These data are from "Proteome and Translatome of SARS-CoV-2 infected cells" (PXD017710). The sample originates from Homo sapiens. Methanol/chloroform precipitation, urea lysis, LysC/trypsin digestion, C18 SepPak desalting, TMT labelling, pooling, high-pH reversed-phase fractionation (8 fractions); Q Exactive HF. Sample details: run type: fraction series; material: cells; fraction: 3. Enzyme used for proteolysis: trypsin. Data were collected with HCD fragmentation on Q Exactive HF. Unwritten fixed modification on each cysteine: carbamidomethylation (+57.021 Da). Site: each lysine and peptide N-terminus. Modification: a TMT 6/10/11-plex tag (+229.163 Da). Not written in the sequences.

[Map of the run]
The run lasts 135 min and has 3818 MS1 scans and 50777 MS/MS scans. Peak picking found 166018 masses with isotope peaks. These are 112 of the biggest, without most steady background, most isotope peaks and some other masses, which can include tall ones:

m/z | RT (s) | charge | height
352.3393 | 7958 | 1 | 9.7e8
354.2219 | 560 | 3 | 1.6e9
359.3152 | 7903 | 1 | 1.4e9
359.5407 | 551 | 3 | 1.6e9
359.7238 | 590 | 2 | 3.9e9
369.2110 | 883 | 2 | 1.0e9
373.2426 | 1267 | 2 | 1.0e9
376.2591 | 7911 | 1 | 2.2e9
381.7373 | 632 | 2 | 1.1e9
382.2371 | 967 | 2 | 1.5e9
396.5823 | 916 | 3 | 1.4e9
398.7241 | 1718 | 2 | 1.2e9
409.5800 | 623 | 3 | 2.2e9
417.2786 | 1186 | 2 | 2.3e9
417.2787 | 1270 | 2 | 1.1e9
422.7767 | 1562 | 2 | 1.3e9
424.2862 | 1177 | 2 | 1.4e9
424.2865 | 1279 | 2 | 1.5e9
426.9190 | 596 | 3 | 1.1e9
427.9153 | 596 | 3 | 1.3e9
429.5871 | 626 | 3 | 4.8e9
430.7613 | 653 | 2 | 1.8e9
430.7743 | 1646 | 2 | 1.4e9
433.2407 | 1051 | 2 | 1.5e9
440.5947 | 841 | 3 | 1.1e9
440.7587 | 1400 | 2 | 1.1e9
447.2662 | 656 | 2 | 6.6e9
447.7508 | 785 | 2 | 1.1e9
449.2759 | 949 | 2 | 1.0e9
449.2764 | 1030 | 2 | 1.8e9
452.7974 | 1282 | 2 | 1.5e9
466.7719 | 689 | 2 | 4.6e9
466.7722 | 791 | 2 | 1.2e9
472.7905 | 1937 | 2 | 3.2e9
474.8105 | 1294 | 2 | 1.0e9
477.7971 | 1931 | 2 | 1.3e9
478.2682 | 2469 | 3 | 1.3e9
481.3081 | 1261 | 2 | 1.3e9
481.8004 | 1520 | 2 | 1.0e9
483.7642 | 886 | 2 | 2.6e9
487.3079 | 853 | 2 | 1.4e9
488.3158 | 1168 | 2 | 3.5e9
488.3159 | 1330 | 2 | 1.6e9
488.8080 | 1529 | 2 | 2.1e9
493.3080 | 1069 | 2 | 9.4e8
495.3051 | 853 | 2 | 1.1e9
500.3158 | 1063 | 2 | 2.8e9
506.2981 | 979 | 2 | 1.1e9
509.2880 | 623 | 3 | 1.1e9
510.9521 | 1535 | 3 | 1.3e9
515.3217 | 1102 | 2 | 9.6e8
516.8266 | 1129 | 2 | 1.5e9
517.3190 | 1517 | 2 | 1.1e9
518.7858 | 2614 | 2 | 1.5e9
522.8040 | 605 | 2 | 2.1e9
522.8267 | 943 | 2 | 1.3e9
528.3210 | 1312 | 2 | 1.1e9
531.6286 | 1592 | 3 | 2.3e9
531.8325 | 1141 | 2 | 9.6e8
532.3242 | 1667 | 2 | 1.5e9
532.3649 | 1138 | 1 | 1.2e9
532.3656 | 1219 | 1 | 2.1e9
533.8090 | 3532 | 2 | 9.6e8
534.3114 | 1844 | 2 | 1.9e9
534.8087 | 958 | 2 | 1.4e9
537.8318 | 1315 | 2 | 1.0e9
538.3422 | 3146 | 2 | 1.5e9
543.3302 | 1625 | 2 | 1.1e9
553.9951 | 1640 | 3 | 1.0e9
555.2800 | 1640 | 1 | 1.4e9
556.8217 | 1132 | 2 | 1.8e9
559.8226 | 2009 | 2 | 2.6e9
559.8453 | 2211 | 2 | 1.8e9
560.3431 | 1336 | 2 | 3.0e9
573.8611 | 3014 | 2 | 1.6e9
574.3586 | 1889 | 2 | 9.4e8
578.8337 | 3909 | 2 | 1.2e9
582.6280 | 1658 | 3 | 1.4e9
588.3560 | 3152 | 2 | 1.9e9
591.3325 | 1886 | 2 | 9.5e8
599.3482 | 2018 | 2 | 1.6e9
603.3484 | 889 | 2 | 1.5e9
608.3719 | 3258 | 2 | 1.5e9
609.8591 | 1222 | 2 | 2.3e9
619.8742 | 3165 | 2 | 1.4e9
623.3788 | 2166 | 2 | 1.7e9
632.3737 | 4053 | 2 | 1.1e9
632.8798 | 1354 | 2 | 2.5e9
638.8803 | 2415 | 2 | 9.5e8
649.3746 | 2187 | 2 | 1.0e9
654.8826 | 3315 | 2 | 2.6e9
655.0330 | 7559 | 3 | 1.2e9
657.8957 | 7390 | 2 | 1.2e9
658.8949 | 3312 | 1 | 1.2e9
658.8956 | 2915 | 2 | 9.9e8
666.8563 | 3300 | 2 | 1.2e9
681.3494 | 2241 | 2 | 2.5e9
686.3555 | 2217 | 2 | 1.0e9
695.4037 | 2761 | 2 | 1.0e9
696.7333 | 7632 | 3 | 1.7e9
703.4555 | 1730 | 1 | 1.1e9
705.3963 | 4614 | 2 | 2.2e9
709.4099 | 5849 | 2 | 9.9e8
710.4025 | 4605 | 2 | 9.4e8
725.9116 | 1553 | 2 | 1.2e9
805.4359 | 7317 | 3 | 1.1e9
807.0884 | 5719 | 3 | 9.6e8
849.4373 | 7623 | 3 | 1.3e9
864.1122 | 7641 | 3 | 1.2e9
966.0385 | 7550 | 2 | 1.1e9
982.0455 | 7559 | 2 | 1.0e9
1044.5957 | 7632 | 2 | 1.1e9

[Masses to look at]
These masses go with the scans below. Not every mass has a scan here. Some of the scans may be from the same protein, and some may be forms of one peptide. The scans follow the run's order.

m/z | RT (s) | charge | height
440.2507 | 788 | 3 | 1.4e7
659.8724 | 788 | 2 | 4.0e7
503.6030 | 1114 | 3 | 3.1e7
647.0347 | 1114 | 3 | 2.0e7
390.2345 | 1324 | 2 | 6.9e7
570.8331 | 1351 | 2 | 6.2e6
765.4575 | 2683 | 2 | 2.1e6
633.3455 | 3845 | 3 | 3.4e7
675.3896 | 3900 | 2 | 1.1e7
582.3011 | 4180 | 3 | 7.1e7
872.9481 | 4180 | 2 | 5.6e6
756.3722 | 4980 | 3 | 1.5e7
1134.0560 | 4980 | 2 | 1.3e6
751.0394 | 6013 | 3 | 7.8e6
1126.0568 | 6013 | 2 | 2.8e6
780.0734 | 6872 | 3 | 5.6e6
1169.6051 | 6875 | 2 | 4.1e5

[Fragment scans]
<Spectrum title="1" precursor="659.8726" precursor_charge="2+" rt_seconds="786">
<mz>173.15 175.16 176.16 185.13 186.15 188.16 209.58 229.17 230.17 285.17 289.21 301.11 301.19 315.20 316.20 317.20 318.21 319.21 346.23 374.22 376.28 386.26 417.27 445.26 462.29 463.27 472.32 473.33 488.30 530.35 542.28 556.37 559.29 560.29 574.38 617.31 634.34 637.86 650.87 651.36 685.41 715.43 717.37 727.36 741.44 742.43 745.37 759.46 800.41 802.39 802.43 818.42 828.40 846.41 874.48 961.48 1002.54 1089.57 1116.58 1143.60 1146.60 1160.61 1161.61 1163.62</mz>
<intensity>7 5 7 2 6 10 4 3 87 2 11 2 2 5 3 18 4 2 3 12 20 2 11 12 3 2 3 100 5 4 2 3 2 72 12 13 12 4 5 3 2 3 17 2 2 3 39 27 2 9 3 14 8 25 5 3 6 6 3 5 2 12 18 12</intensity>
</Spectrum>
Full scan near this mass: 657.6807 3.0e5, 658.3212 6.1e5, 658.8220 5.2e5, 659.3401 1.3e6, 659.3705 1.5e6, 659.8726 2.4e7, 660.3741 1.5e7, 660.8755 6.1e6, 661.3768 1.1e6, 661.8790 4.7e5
ID: SGADGQTPK [99%]
Protein: Trans-Golgi network integral membrane protein 2 (TGOLN2, O43493)
Ions assigned: 473.33 is y2; 230.17 is whole tag; 560.29 is b4; 745.37 is b6; 759.46 is y5; 846.41 is b7; 376.28 is y1; 317.20 is b1; 717.37 is a6; 818.42 is a7; 617.31 is b5; 445.26 is b3; 374.22 is b2; 574.38 is y3; 289.21 is a1; 417.27 is a3; 828.40 is b7-H2O; 1002.54 is y8; 874.48 is y6; 650.87 is precursor-H2O^2; 556.37 is y3-H2O; 742.43 is y5-NH3; 651.36 is precursor-NH3^2; 346.23 is a2; 727.36 is b6-H2O; 741.44 is y5-H2O; 542.28 is b4-H2O; 301.11 is internal DGQ; 685.41 is y4-NH3

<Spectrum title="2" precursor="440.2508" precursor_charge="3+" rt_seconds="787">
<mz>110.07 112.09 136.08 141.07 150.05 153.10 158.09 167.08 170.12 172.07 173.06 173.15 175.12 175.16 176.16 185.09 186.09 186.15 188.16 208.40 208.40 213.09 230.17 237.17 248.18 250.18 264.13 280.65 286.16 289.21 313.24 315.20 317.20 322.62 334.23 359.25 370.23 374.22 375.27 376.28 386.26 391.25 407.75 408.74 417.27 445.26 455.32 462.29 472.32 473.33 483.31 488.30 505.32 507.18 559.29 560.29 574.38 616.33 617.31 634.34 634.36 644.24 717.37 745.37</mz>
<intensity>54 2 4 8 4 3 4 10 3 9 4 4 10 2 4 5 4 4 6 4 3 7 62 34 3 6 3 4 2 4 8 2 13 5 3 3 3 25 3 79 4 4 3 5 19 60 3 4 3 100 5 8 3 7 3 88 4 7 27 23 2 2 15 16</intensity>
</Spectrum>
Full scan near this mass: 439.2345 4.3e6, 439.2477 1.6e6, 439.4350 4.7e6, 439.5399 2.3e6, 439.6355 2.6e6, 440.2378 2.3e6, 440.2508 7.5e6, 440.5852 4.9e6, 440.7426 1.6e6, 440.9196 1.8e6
The same neutral mass as scan 1, in a different charge state and at about the same time. Shared peaks include scan 1's b2, b3, b4, b5, b6, y1, y2 and y3.
ID: SGADGQTPK [99%]
Protein: Trans-Golgi network integral membrane protein 2 (TGOLN2, O43493)
Ions assigned: 473.33 is y2; 560.29 is b4; 376.28 is y1; 230.17 is whole tag; 445.26 is b3; 237.17 is y2^2; 617.31 is b5; 374.22 is b2; 417.27 is a3; 745.37 is b6; 717.37 is a6; 317.20 is b1; 289.21 is a1; 186.09 is internal GQ; 158.09 is internal GQ-CO; 173.06 is internal DG; 574.38 is y3; 455.32 is y2-H2O; 359.25 is y1-NH3

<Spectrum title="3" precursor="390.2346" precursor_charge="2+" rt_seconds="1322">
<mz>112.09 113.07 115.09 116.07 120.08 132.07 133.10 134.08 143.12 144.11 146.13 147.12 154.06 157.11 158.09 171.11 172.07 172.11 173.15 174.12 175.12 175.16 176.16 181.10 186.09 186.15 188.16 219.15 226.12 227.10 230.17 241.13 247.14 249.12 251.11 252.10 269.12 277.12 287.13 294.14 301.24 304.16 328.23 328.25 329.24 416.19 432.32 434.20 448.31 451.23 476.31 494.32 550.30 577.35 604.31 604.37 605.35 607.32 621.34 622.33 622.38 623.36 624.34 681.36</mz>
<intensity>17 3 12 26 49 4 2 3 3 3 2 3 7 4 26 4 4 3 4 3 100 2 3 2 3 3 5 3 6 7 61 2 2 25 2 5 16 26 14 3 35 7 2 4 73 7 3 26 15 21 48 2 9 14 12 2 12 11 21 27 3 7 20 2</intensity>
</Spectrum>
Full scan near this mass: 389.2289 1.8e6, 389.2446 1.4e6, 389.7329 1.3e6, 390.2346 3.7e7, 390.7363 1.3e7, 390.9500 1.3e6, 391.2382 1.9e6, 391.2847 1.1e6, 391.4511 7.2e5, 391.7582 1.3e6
ID: unidentified

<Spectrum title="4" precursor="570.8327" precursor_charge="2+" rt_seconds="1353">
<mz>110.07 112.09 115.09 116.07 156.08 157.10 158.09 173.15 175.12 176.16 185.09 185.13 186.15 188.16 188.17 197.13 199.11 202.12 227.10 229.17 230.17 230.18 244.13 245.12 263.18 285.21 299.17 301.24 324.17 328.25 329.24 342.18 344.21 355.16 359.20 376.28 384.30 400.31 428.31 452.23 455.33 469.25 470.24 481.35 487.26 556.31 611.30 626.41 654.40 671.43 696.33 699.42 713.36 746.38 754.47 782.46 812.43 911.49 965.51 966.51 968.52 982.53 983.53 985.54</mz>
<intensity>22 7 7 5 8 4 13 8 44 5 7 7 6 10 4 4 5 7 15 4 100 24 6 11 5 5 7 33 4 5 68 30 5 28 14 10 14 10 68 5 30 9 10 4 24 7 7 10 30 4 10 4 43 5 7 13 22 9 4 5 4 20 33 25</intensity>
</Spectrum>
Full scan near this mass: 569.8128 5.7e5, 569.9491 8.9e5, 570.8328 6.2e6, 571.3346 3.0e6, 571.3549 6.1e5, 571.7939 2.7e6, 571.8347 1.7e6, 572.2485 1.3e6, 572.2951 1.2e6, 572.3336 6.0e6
ID: VVPEQPSR [99%]
Protein: Trans-Golgi network integral membrane protein 2 (TGOLN2, O43493)
Ions assigned: 230.17 is whole tag; 329.24 is b1; 428.31 is b2; 175.12 is y1; 713.36 is y6; 301.24 is a1; 342.18 is y3-NH3; 654.40 is b4; 355.16 is internal PEQ; 487.26 is y4; 812.43 is y7; 227.10 is internal PE; 359.20 is y3; 158.09 is y1-NH3; 782.46 is b5; 245.12 is y2-NH3; 400.31 is a2; 696.33 is y6-NH3; 470.24 is y4-NH3; 626.41 is a4; 469.25 is y4-H2O; 754.47 is a5; 185.09 is internal PS; 112.09 is R-NH3 immonium; 199.11 is internal PE-CO; 157.10 is internal PS-CO; 197.13 is internal VP

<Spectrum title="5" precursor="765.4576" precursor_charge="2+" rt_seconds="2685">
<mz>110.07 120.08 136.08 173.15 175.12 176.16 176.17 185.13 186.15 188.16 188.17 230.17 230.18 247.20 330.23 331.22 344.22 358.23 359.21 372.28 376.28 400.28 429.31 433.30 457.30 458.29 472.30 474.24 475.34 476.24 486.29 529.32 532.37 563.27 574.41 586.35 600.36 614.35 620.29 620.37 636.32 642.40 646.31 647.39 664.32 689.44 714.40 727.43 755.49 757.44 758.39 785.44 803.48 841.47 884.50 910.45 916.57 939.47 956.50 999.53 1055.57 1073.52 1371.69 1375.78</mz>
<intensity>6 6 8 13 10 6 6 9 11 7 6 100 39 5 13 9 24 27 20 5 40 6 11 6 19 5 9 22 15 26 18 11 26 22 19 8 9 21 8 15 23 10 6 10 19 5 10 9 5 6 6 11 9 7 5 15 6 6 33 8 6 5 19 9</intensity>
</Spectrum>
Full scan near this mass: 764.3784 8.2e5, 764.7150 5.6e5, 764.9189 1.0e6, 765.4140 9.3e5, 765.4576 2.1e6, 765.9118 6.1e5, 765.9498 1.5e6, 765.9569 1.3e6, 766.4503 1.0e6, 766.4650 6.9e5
ID: QQQLNDVVK [99%]
Protein: Coilin (COIL, P38432)
Ions assigned: 230.17 is whole tag; 376.28 is y1; 956.50 is b6; 358.23 is b1; 614.35 is b3; 574.41 is y3; 486.29 is b2; 475.34 is y2; 330.23 is a1; 803.48 is y5; 727.43 is b4; 586.35 is a3; 841.47 is b5; 939.47 is b6-NH3; 1055.57 is b7; 916.57 is y6; 689.44 is y4; 458.29 is a2

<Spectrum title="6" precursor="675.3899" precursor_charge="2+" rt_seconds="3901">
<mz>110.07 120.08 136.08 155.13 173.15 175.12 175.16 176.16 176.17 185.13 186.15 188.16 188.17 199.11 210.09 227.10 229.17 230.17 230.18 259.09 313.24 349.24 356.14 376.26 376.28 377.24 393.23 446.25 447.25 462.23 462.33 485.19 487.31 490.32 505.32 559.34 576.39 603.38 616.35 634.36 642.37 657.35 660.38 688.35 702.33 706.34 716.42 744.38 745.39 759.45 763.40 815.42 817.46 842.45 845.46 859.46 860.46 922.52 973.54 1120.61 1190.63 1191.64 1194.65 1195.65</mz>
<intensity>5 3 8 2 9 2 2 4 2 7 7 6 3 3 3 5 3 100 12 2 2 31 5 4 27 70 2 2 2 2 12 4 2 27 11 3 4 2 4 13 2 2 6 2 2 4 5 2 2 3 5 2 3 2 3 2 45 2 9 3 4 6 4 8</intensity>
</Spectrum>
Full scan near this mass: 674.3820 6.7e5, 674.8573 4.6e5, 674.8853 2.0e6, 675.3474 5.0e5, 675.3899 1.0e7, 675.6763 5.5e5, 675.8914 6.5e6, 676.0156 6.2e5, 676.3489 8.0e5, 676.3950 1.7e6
ID: FLPEEEK [99%]
Protein: KIF-binding protein (KIFBP, Q96EK5)
Ions assigned: 230.17 is whole tag; 377.24 is b1; 860.46 is y5; 349.24 is a1; 376.28 is y1; 490.32 is b2; 634.36 is y3; 462.33 is a2; 505.32 is y2; 973.54 is y6; 763.40 is y4; 716.42 is b4; 356.14 is internal PEE; 227.10 is internal PE; 616.35 is y3-H2O; 485.19 is internal PEEE; 199.11 is internal PE-CO; 817.46 is a5; 845.46 is b5; 120.08 is F immonium; 259.09 is internal EE; 745.39 is y4-H2O; 842.45 is y5-H2O; 487.31 is y2-H2O

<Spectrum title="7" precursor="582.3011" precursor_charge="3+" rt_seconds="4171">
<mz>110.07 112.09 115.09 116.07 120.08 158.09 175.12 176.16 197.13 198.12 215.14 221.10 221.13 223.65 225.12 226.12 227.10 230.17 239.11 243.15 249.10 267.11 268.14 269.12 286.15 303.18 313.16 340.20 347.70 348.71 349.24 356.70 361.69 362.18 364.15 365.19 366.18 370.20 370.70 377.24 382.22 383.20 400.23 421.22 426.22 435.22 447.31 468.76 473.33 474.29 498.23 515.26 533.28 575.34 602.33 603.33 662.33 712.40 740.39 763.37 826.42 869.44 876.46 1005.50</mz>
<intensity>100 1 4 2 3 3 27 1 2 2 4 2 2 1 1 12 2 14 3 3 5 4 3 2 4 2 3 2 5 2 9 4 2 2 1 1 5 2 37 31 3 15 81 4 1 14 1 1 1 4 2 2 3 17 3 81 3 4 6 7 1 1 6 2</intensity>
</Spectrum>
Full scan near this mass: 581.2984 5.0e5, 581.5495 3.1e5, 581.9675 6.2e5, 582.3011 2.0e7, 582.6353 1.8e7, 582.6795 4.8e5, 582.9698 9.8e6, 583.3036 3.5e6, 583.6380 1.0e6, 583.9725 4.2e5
ID: FPEHELTFDPQR [99%]
Protein: Hypoxia up-regulated protein 1 (HYOU1, Q9Y4L1)
Ions assigned: 110.07 is H immonium; 603.33 is b3; 400.23 is y3; 370.70 is b4^2; 377.24 is b1; 175.12 is y1; 575.34 is a3; 383.20 is y3-NH3; 230.17 is whole tag; 435.22 is b5^2; 226.12 is internal PQ; 349.24 is a1; 763.37 is y6; 740.39 is b4; 876.46 is y7; 249.10 is internal EH-H2O; 474.29 is b2; 267.11 is internal EH; 215.14 is internal LT; 712.40 is a4; 286.15 is y2-NH3; 382.22 is y3-H2O; 662.33 is y5; 120.08 is F immonium; 158.09 is y1-NH3; 533.28 is b7-H2O^2; 239.11 is internal EH-CO; 198.12 is internal PQ-CO; 1005.50 is y8; 361.69 is b4-H2O^2; 303.18 is y2; 197.13 is internal LT-H2O; 227.10 is internal PE; 498.23 is y4-NH3; 515.26 is y4; 869.44 is b5; 364.15 is internal TFD; 426.22 is b5-H2O^2; 112.09 is R-NH3 immonium

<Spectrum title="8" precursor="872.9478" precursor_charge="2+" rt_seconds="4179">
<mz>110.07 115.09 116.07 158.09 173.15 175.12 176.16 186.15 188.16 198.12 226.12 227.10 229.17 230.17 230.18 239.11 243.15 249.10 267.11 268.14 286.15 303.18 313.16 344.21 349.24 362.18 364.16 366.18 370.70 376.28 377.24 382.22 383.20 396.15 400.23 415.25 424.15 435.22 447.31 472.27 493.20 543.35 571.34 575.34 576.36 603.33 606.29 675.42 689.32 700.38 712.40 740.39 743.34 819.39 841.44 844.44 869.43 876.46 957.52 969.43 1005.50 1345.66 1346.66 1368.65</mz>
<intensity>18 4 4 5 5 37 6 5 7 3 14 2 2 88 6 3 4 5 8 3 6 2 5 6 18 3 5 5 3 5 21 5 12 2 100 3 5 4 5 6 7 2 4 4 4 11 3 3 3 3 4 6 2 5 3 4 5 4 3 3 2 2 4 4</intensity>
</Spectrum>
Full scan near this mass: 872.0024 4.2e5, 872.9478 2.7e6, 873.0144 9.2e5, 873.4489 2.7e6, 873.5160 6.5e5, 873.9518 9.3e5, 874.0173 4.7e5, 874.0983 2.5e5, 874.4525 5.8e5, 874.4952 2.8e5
The same neutral mass as scan 7, in a different charge state and at about the same time. Shared peaks include that scan's b3, b4, b5, y1, y2, y3, y7 and y8.
ID: FPEHELTFDPQR [99%]
Protein: Hypoxia up-regulated protein 1 (HYOU1, Q9Y4L1)
Ions assigned: 400.23 is y3; 230.17 is whole tag; 175.12 is y1; 377.24 is b1; 110.07 is H immonium; 349.24 is a1; 226.12 is internal PQ; 383.20 is y3-NH3; 603.33 is b3; 267.11 is internal EH; 493.20 is internal PEHE; 740.39 is b4; 286.15 is y2-NH3; 869.43 is b5; 382.22 is y3-H2O; 364.16 is internal PEH; 158.09 is y1-NH3; 249.10 is internal EH-H2O; 1368.65 is y11; 575.34 is a3; 712.40 is a4; 876.46 is y7; 1346.66 is b9 13C; 606.29 is internal PEHEL; 198.12 is internal PQ-CO; 841.44 is a5; 239.11 is internal EH-CO; 303.18 is y2; 227.10 is internal PE; 1345.66 is b9; 396.15 is internal EHE; 1005.50 is y8

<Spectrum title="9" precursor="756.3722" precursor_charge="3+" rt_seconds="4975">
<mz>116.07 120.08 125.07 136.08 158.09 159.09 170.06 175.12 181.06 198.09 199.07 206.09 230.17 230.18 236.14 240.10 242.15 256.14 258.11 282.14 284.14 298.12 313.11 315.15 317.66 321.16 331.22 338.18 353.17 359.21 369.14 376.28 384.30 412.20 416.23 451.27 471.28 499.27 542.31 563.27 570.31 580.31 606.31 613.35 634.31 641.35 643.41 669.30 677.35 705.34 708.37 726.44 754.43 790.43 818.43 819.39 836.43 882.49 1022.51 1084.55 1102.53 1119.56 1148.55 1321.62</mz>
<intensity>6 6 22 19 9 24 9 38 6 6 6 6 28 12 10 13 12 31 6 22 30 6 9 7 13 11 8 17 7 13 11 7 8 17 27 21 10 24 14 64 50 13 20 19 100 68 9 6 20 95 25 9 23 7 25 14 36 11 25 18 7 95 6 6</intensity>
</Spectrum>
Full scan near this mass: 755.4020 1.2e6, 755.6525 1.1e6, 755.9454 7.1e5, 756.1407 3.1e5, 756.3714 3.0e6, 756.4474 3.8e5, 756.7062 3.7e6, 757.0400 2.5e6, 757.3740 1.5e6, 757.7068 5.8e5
ID: EGM[+15.9949]AALQSDPWQQELYR [99%]
Protein: Very long-chain specific acyl-CoA dehydrogenase, mitochondrial (ACADVL, P49748)
Ions assigned: 634.31 is b4; 1119.56 is y8; 705.34 is b5; 641.35 is b5-CH4SO; 563.27 is b3; 570.31 is b4-CH4SO; 175.12 is y1; 836.43 is y6; 256.14 is internal PW-CO; 284.14 is internal PW; 230.17 is whole tag; 416.23 is b2; 1022.51 is y7; 818.43 is b6; 708.37 is y5; 499.27 is b3-CH4SO; 159.09 is W immonium; 754.43 is b6-CH4SO; 451.27 is y3; 606.31 is a4; 677.35 is a5; 136.08 is Y immonium; 1084.55 is b9-CH4SO; 338.18 is y2; 412.20 is internal PWQ; 819.39 is y6-NH3; 580.31 is y4; 359.21 is b1; 240.10 is internal QE-H2O; 242.15 is internal LQ; 321.16 is y2-NH3; 882.49 is b7-CH4SO; 158.09 is y1-NH3; 331.22 is a1; 1102.53 is y8-NH3; 790.43 is a6; 315.15 is internal WQ; 258.11 is internal QE; 669.30 is internal PWQQE; 1321.62 is y10; 1148.55 is b9

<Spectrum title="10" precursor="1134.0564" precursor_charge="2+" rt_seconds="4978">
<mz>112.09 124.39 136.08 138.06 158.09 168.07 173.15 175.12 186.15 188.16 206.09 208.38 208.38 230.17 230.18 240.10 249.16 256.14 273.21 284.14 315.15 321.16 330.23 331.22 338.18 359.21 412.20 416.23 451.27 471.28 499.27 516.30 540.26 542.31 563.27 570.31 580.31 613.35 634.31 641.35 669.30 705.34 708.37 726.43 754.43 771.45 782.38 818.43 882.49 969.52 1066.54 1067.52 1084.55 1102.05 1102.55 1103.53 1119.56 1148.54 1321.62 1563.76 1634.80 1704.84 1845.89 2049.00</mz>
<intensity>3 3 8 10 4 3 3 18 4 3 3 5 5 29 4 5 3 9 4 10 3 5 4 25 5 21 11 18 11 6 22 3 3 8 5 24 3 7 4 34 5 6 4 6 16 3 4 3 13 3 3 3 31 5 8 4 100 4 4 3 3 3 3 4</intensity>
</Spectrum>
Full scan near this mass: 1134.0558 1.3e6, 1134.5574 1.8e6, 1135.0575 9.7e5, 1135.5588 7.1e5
Same neutral mass as scan 9, at another charge and at about the same time. The peaks in common include that scan's b9, y1, y2, y3, y4, y5, y8 and y10.
ID: EGM[+15.9949]AALQSDPWQQELYR [99%]
Protein: Very long-chain specific acyl-CoA dehydrogenase, mitochondrial (ACADVL, P49748)
Ions assigned: 1119.56 is y8; 641.35 is b5-CH4SO; 1084.55 is b9-CH4SO; 230.17 is whole tag; 331.22 is a1; 570.31 is b4-CH4SO; 499.27 is b3-CH4SO; 359.21 is b1; 175.12 is y1; 416.23 is b2; 754.43 is b6-CH4SO; 882.49 is b7-CH4SO; 451.27 is y3; 412.20 is internal PWQ; 284.14 is internal PW; 256.14 is internal PW-CO; 136.08 is Y immonium; 1102.55 is precursor-CH4SO^2 13C; 705.34 is b5; 1102.05 is precursor-CH4SO^2; 321.16 is y2-NH3; 669.30 is internal PWQQE; 338.18 is y2; 563.27 is b3; 1321.62 is y10; 1148.54 is b9; 158.09 is y1-NH3; 634.31 is b4; 782.38 is internal PWQQEL; 708.37 is y5; 315.15 is internal WQ; 540.26 is internal PWQQ; 969.52 is b8-CH4SO; 1704.84 is y14; 818.43 is b6; 580.31 is y4; 112.09 is R-NH3 immonium

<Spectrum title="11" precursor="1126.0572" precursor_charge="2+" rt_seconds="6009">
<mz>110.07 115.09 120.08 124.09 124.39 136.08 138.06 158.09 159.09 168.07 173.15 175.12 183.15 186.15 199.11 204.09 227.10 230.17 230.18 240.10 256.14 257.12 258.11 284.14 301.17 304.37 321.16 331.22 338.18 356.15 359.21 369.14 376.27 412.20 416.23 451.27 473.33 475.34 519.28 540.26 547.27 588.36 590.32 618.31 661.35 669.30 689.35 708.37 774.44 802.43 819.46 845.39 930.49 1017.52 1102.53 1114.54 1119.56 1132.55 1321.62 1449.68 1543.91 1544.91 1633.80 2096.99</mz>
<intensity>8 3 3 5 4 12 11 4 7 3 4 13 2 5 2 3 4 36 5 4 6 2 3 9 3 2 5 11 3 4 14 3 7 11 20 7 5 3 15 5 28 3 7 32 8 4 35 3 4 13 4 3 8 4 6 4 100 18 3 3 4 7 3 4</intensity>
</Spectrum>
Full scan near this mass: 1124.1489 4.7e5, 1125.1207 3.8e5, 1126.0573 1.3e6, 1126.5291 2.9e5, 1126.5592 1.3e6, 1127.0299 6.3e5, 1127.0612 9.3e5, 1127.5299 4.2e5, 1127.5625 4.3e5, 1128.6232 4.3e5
Compared with scan 9, the neutral mass is about 15.99 Da lighter. Recurring here: that scan's b1, b2, y1, y2, y3, y5, y8 and y10. Shifted by that mass: that scan's b3 to 547.27, b4 to 618.31, b5 to 689.35, b6 to 802.43, b9 to 1132.55.
ID: EGMAALQSDPWQQELYR [99%]
Protein: Very long-chain specific acyl-CoA dehydrogenase, mitochondrial (ACADVL, P49748)
Ions assigned: 1119.56 is y8; 230.17 is whole tag; 689.35 is b5; 618.31 is b4; 547.27 is b3; 416.23 is b2; 1132.55 is b9; 519.28 is a3; 359.21 is b1; 802.43 is b6; 175.12 is y1; 136.08 is Y immonium; 412.20 is internal PWQ; 331.22 is a1; 284.14 is internal PW; 930.49 is b7; 661.35 is a5; 590.32 is a4; 451.27 is y3; 159.09 is W immonium; 1102.53 is y8-NH3; 256.14 is internal PW-CO; 540.26 is internal PWQQ; 321.16 is y2-NH3; 669.30 is internal PWQQE; 1114.54 is b9-H2O; 774.44 is a6; 240.10 is internal QE-H2O; 1017.52 is b8; 158.09 is y1-NH3; 1321.62 is y10; 258.11 is internal QE; 338.18 is y2; 1633.80 is y13; 1449.68 is y11; 708.37 is y5; 257.12 is internal QQ

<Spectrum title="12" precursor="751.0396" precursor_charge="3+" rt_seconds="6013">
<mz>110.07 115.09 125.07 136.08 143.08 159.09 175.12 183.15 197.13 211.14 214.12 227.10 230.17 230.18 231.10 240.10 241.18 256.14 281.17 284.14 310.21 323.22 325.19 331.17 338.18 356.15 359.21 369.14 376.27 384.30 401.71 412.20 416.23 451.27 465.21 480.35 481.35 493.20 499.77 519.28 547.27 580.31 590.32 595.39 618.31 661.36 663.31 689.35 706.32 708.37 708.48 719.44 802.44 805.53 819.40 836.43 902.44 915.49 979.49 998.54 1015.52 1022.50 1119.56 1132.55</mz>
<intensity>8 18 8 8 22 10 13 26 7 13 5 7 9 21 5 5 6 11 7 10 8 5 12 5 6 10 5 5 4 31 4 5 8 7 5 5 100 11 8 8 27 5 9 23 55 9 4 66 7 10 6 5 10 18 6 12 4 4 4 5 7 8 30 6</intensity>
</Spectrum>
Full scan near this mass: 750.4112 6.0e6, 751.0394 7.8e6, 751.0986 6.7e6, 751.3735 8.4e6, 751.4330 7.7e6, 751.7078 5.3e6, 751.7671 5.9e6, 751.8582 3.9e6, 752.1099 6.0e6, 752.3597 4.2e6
Same neutral mass as scan 11, in a different charge state and at about the same time. Shared peaks include scan 11's b5, b6, b9, y1, y2, y3, y5 and y8.
ID: EGMAALQSDPWQQELYR [99%]
Protein: Very long-chain specific acyl-CoA dehydrogenase, mitochondrial (ACADVL, P49748)
Ions assigned: 689.35 is b5; 618.31 is b4; 1119.56 is y8; 547.27 is b3; 175.12 is y1; 836.43 is y6; 802.44 is b6; 159.09 is W immonium; 708.37 is y5; 661.36 is a5; 590.32 is a4; 230.17 is whole tag; 1022.50 is y7; 416.23 is b2; 519.28 is a3; 136.08 is Y immonium; 451.27 is y3; 1132.55 is b9; 819.40 is y6-NH3; 338.18 is y2; 359.21 is b1; 412.20 is internal PWQ; 580.31 is y4

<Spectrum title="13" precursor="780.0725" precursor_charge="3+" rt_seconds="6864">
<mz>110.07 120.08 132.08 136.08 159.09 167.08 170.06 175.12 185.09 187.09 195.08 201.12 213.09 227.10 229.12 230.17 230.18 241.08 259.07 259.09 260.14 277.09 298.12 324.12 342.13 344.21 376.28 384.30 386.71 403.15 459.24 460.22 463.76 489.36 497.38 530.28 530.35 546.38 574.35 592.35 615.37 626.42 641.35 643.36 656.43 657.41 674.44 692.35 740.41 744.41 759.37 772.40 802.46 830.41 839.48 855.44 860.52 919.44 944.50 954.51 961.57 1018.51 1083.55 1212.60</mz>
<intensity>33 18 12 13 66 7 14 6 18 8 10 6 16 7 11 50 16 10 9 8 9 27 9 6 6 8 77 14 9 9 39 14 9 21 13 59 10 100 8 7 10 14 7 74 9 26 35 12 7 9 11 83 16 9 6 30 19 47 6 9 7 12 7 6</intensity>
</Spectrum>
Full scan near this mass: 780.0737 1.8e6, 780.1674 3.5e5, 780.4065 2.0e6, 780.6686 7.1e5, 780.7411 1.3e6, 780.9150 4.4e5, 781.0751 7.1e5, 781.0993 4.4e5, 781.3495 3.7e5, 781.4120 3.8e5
ID: NDALEM[+15.9949]VEETTWQGLK [99%]
Protein: Very long-chain specific acyl-CoA dehydrogenase, mitochondrial (ACADVL, P49748)
Ions assigned: 546.38 is y3; 772.40 is b5; 376.28 is y1; 643.36 is b4; 159.09 is W immonium; 530.28 is b3; 230.17 is whole tag; 919.44 is b6; 459.24 is b2; 674.44 is y4; 855.44 is b6-CH4SO; 277.09 is internal EM[+15.9949]; 657.41 is y4-NH3; 489.36 is y2; 860.52 is y5; 1018.51 is b7; 229.12 is internal VE; 615.37 is a4; 241.08 is internal EE-H2O; 744.41 is a5; 954.51 is b7-CH4SO; 656.43 is y4-H2O; 259.07 is internal EM[+15.9949]-H2O; 344.21 is b1; 259.09 is internal EE; 1083.55 is b8-CH4SO; 961.57 is y6; 201.12 is internal VE-CO; 1212.60 is b9-CH4SO

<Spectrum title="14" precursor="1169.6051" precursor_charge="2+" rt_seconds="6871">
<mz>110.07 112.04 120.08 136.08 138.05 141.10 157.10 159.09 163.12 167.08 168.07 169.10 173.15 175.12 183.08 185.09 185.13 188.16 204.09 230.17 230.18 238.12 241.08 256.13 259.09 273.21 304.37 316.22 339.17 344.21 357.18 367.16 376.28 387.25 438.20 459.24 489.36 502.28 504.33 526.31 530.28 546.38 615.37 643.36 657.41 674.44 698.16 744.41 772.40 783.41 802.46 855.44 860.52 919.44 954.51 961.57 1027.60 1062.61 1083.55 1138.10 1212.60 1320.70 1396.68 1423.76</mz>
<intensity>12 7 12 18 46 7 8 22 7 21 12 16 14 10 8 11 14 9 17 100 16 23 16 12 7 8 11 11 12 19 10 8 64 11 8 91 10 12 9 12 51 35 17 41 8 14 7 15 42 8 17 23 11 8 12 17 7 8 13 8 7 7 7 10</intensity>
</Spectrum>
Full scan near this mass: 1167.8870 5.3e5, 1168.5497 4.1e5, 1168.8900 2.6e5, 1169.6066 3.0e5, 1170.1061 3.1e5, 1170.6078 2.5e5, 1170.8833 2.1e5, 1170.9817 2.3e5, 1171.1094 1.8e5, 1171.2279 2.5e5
The same neutral mass as scan 13, at another charge and at about the same time. Recurring here: that scan's b5, b6, y1, y2, y3, y4, y5 and y6.
ID: NDALEM[+15.9949]VEETTWQGLK [99%]
Protein: Very long-chain specific acyl-CoA dehydrogenase, mitochondrial (ACADVL, P49748)
Ions assigned: 230.17 is whole tag; 459.24 is b2; 376.28 is y1; 530.28 is b3; 772.40 is b5; 643.36 is b4; 546.38 is y3; 855.44 is b6-CH4SO; 159.09 is W immonium; 344.21 is b1; 961.57 is y6; 615.37 is a4; 241.08 is internal EE-H2O; 744.41 is a5; 674.44 is y4; 185.13 is internal AL; 1083.55 is b8-CH4SO; 954.51 is b7-CH4SO; 502.28 is a3; 860.52 is y5; 316.22 is a1; 489.36 is y2; 919.44 is b6; 657.41 is y4-NH3; 1062.61 is y7; 259.09 is internal EE; 1212.60 is b9-CH4SO; 1320.70 is y9

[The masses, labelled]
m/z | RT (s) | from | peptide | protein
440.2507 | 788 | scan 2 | SGADGQTPK | TGOLN2
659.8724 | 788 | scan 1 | SGADGQTPK | TGOLN2
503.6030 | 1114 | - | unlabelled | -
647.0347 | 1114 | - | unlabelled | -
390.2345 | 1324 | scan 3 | unlabelled | -
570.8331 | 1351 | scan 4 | VVPEQPSR | TGOLN2
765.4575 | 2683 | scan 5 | QQQLNDVVK | COIL
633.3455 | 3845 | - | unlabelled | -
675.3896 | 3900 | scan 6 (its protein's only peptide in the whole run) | FLPEEEK | KIFBP (rests on one peptide)
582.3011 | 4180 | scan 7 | FPEHELTFDPQR | HYOU1
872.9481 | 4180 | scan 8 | FPEHELTFDPQR | HYOU1
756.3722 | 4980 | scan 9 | EGM[+15.9949]AALQSDPWQQELYR | ACADVL
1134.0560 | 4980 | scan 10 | EGM[+15.9949]AALQSDPWQQELYR | ACADVL
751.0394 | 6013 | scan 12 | EGMAALQSDPWQQELYR | ACADVL
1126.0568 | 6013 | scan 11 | EGMAALQSDPWQQELYR | ACADVL
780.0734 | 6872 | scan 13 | NDALEM[+15.9949]VEETTWQGLK | ACADVL
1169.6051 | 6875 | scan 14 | NDALEM[+15.9949]VEETTWQGLK | ACADVL

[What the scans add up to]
- Scans 1, 2 and 4: 2 peptides of Trans-Golgi network integral membrane protein 2 (TGOLN2, O43493). These scans cover residues 182-190 and 252-259 of its 437 residues.
- Scans 9, 10, 11, 12, 13 and 14: 2 peptides of Very long-chain specific acyl-CoA dehydrogenase, mitochondrial (ACADVL, P49748). These scans cover residues 122-137 and 616-632 of its 655 residues.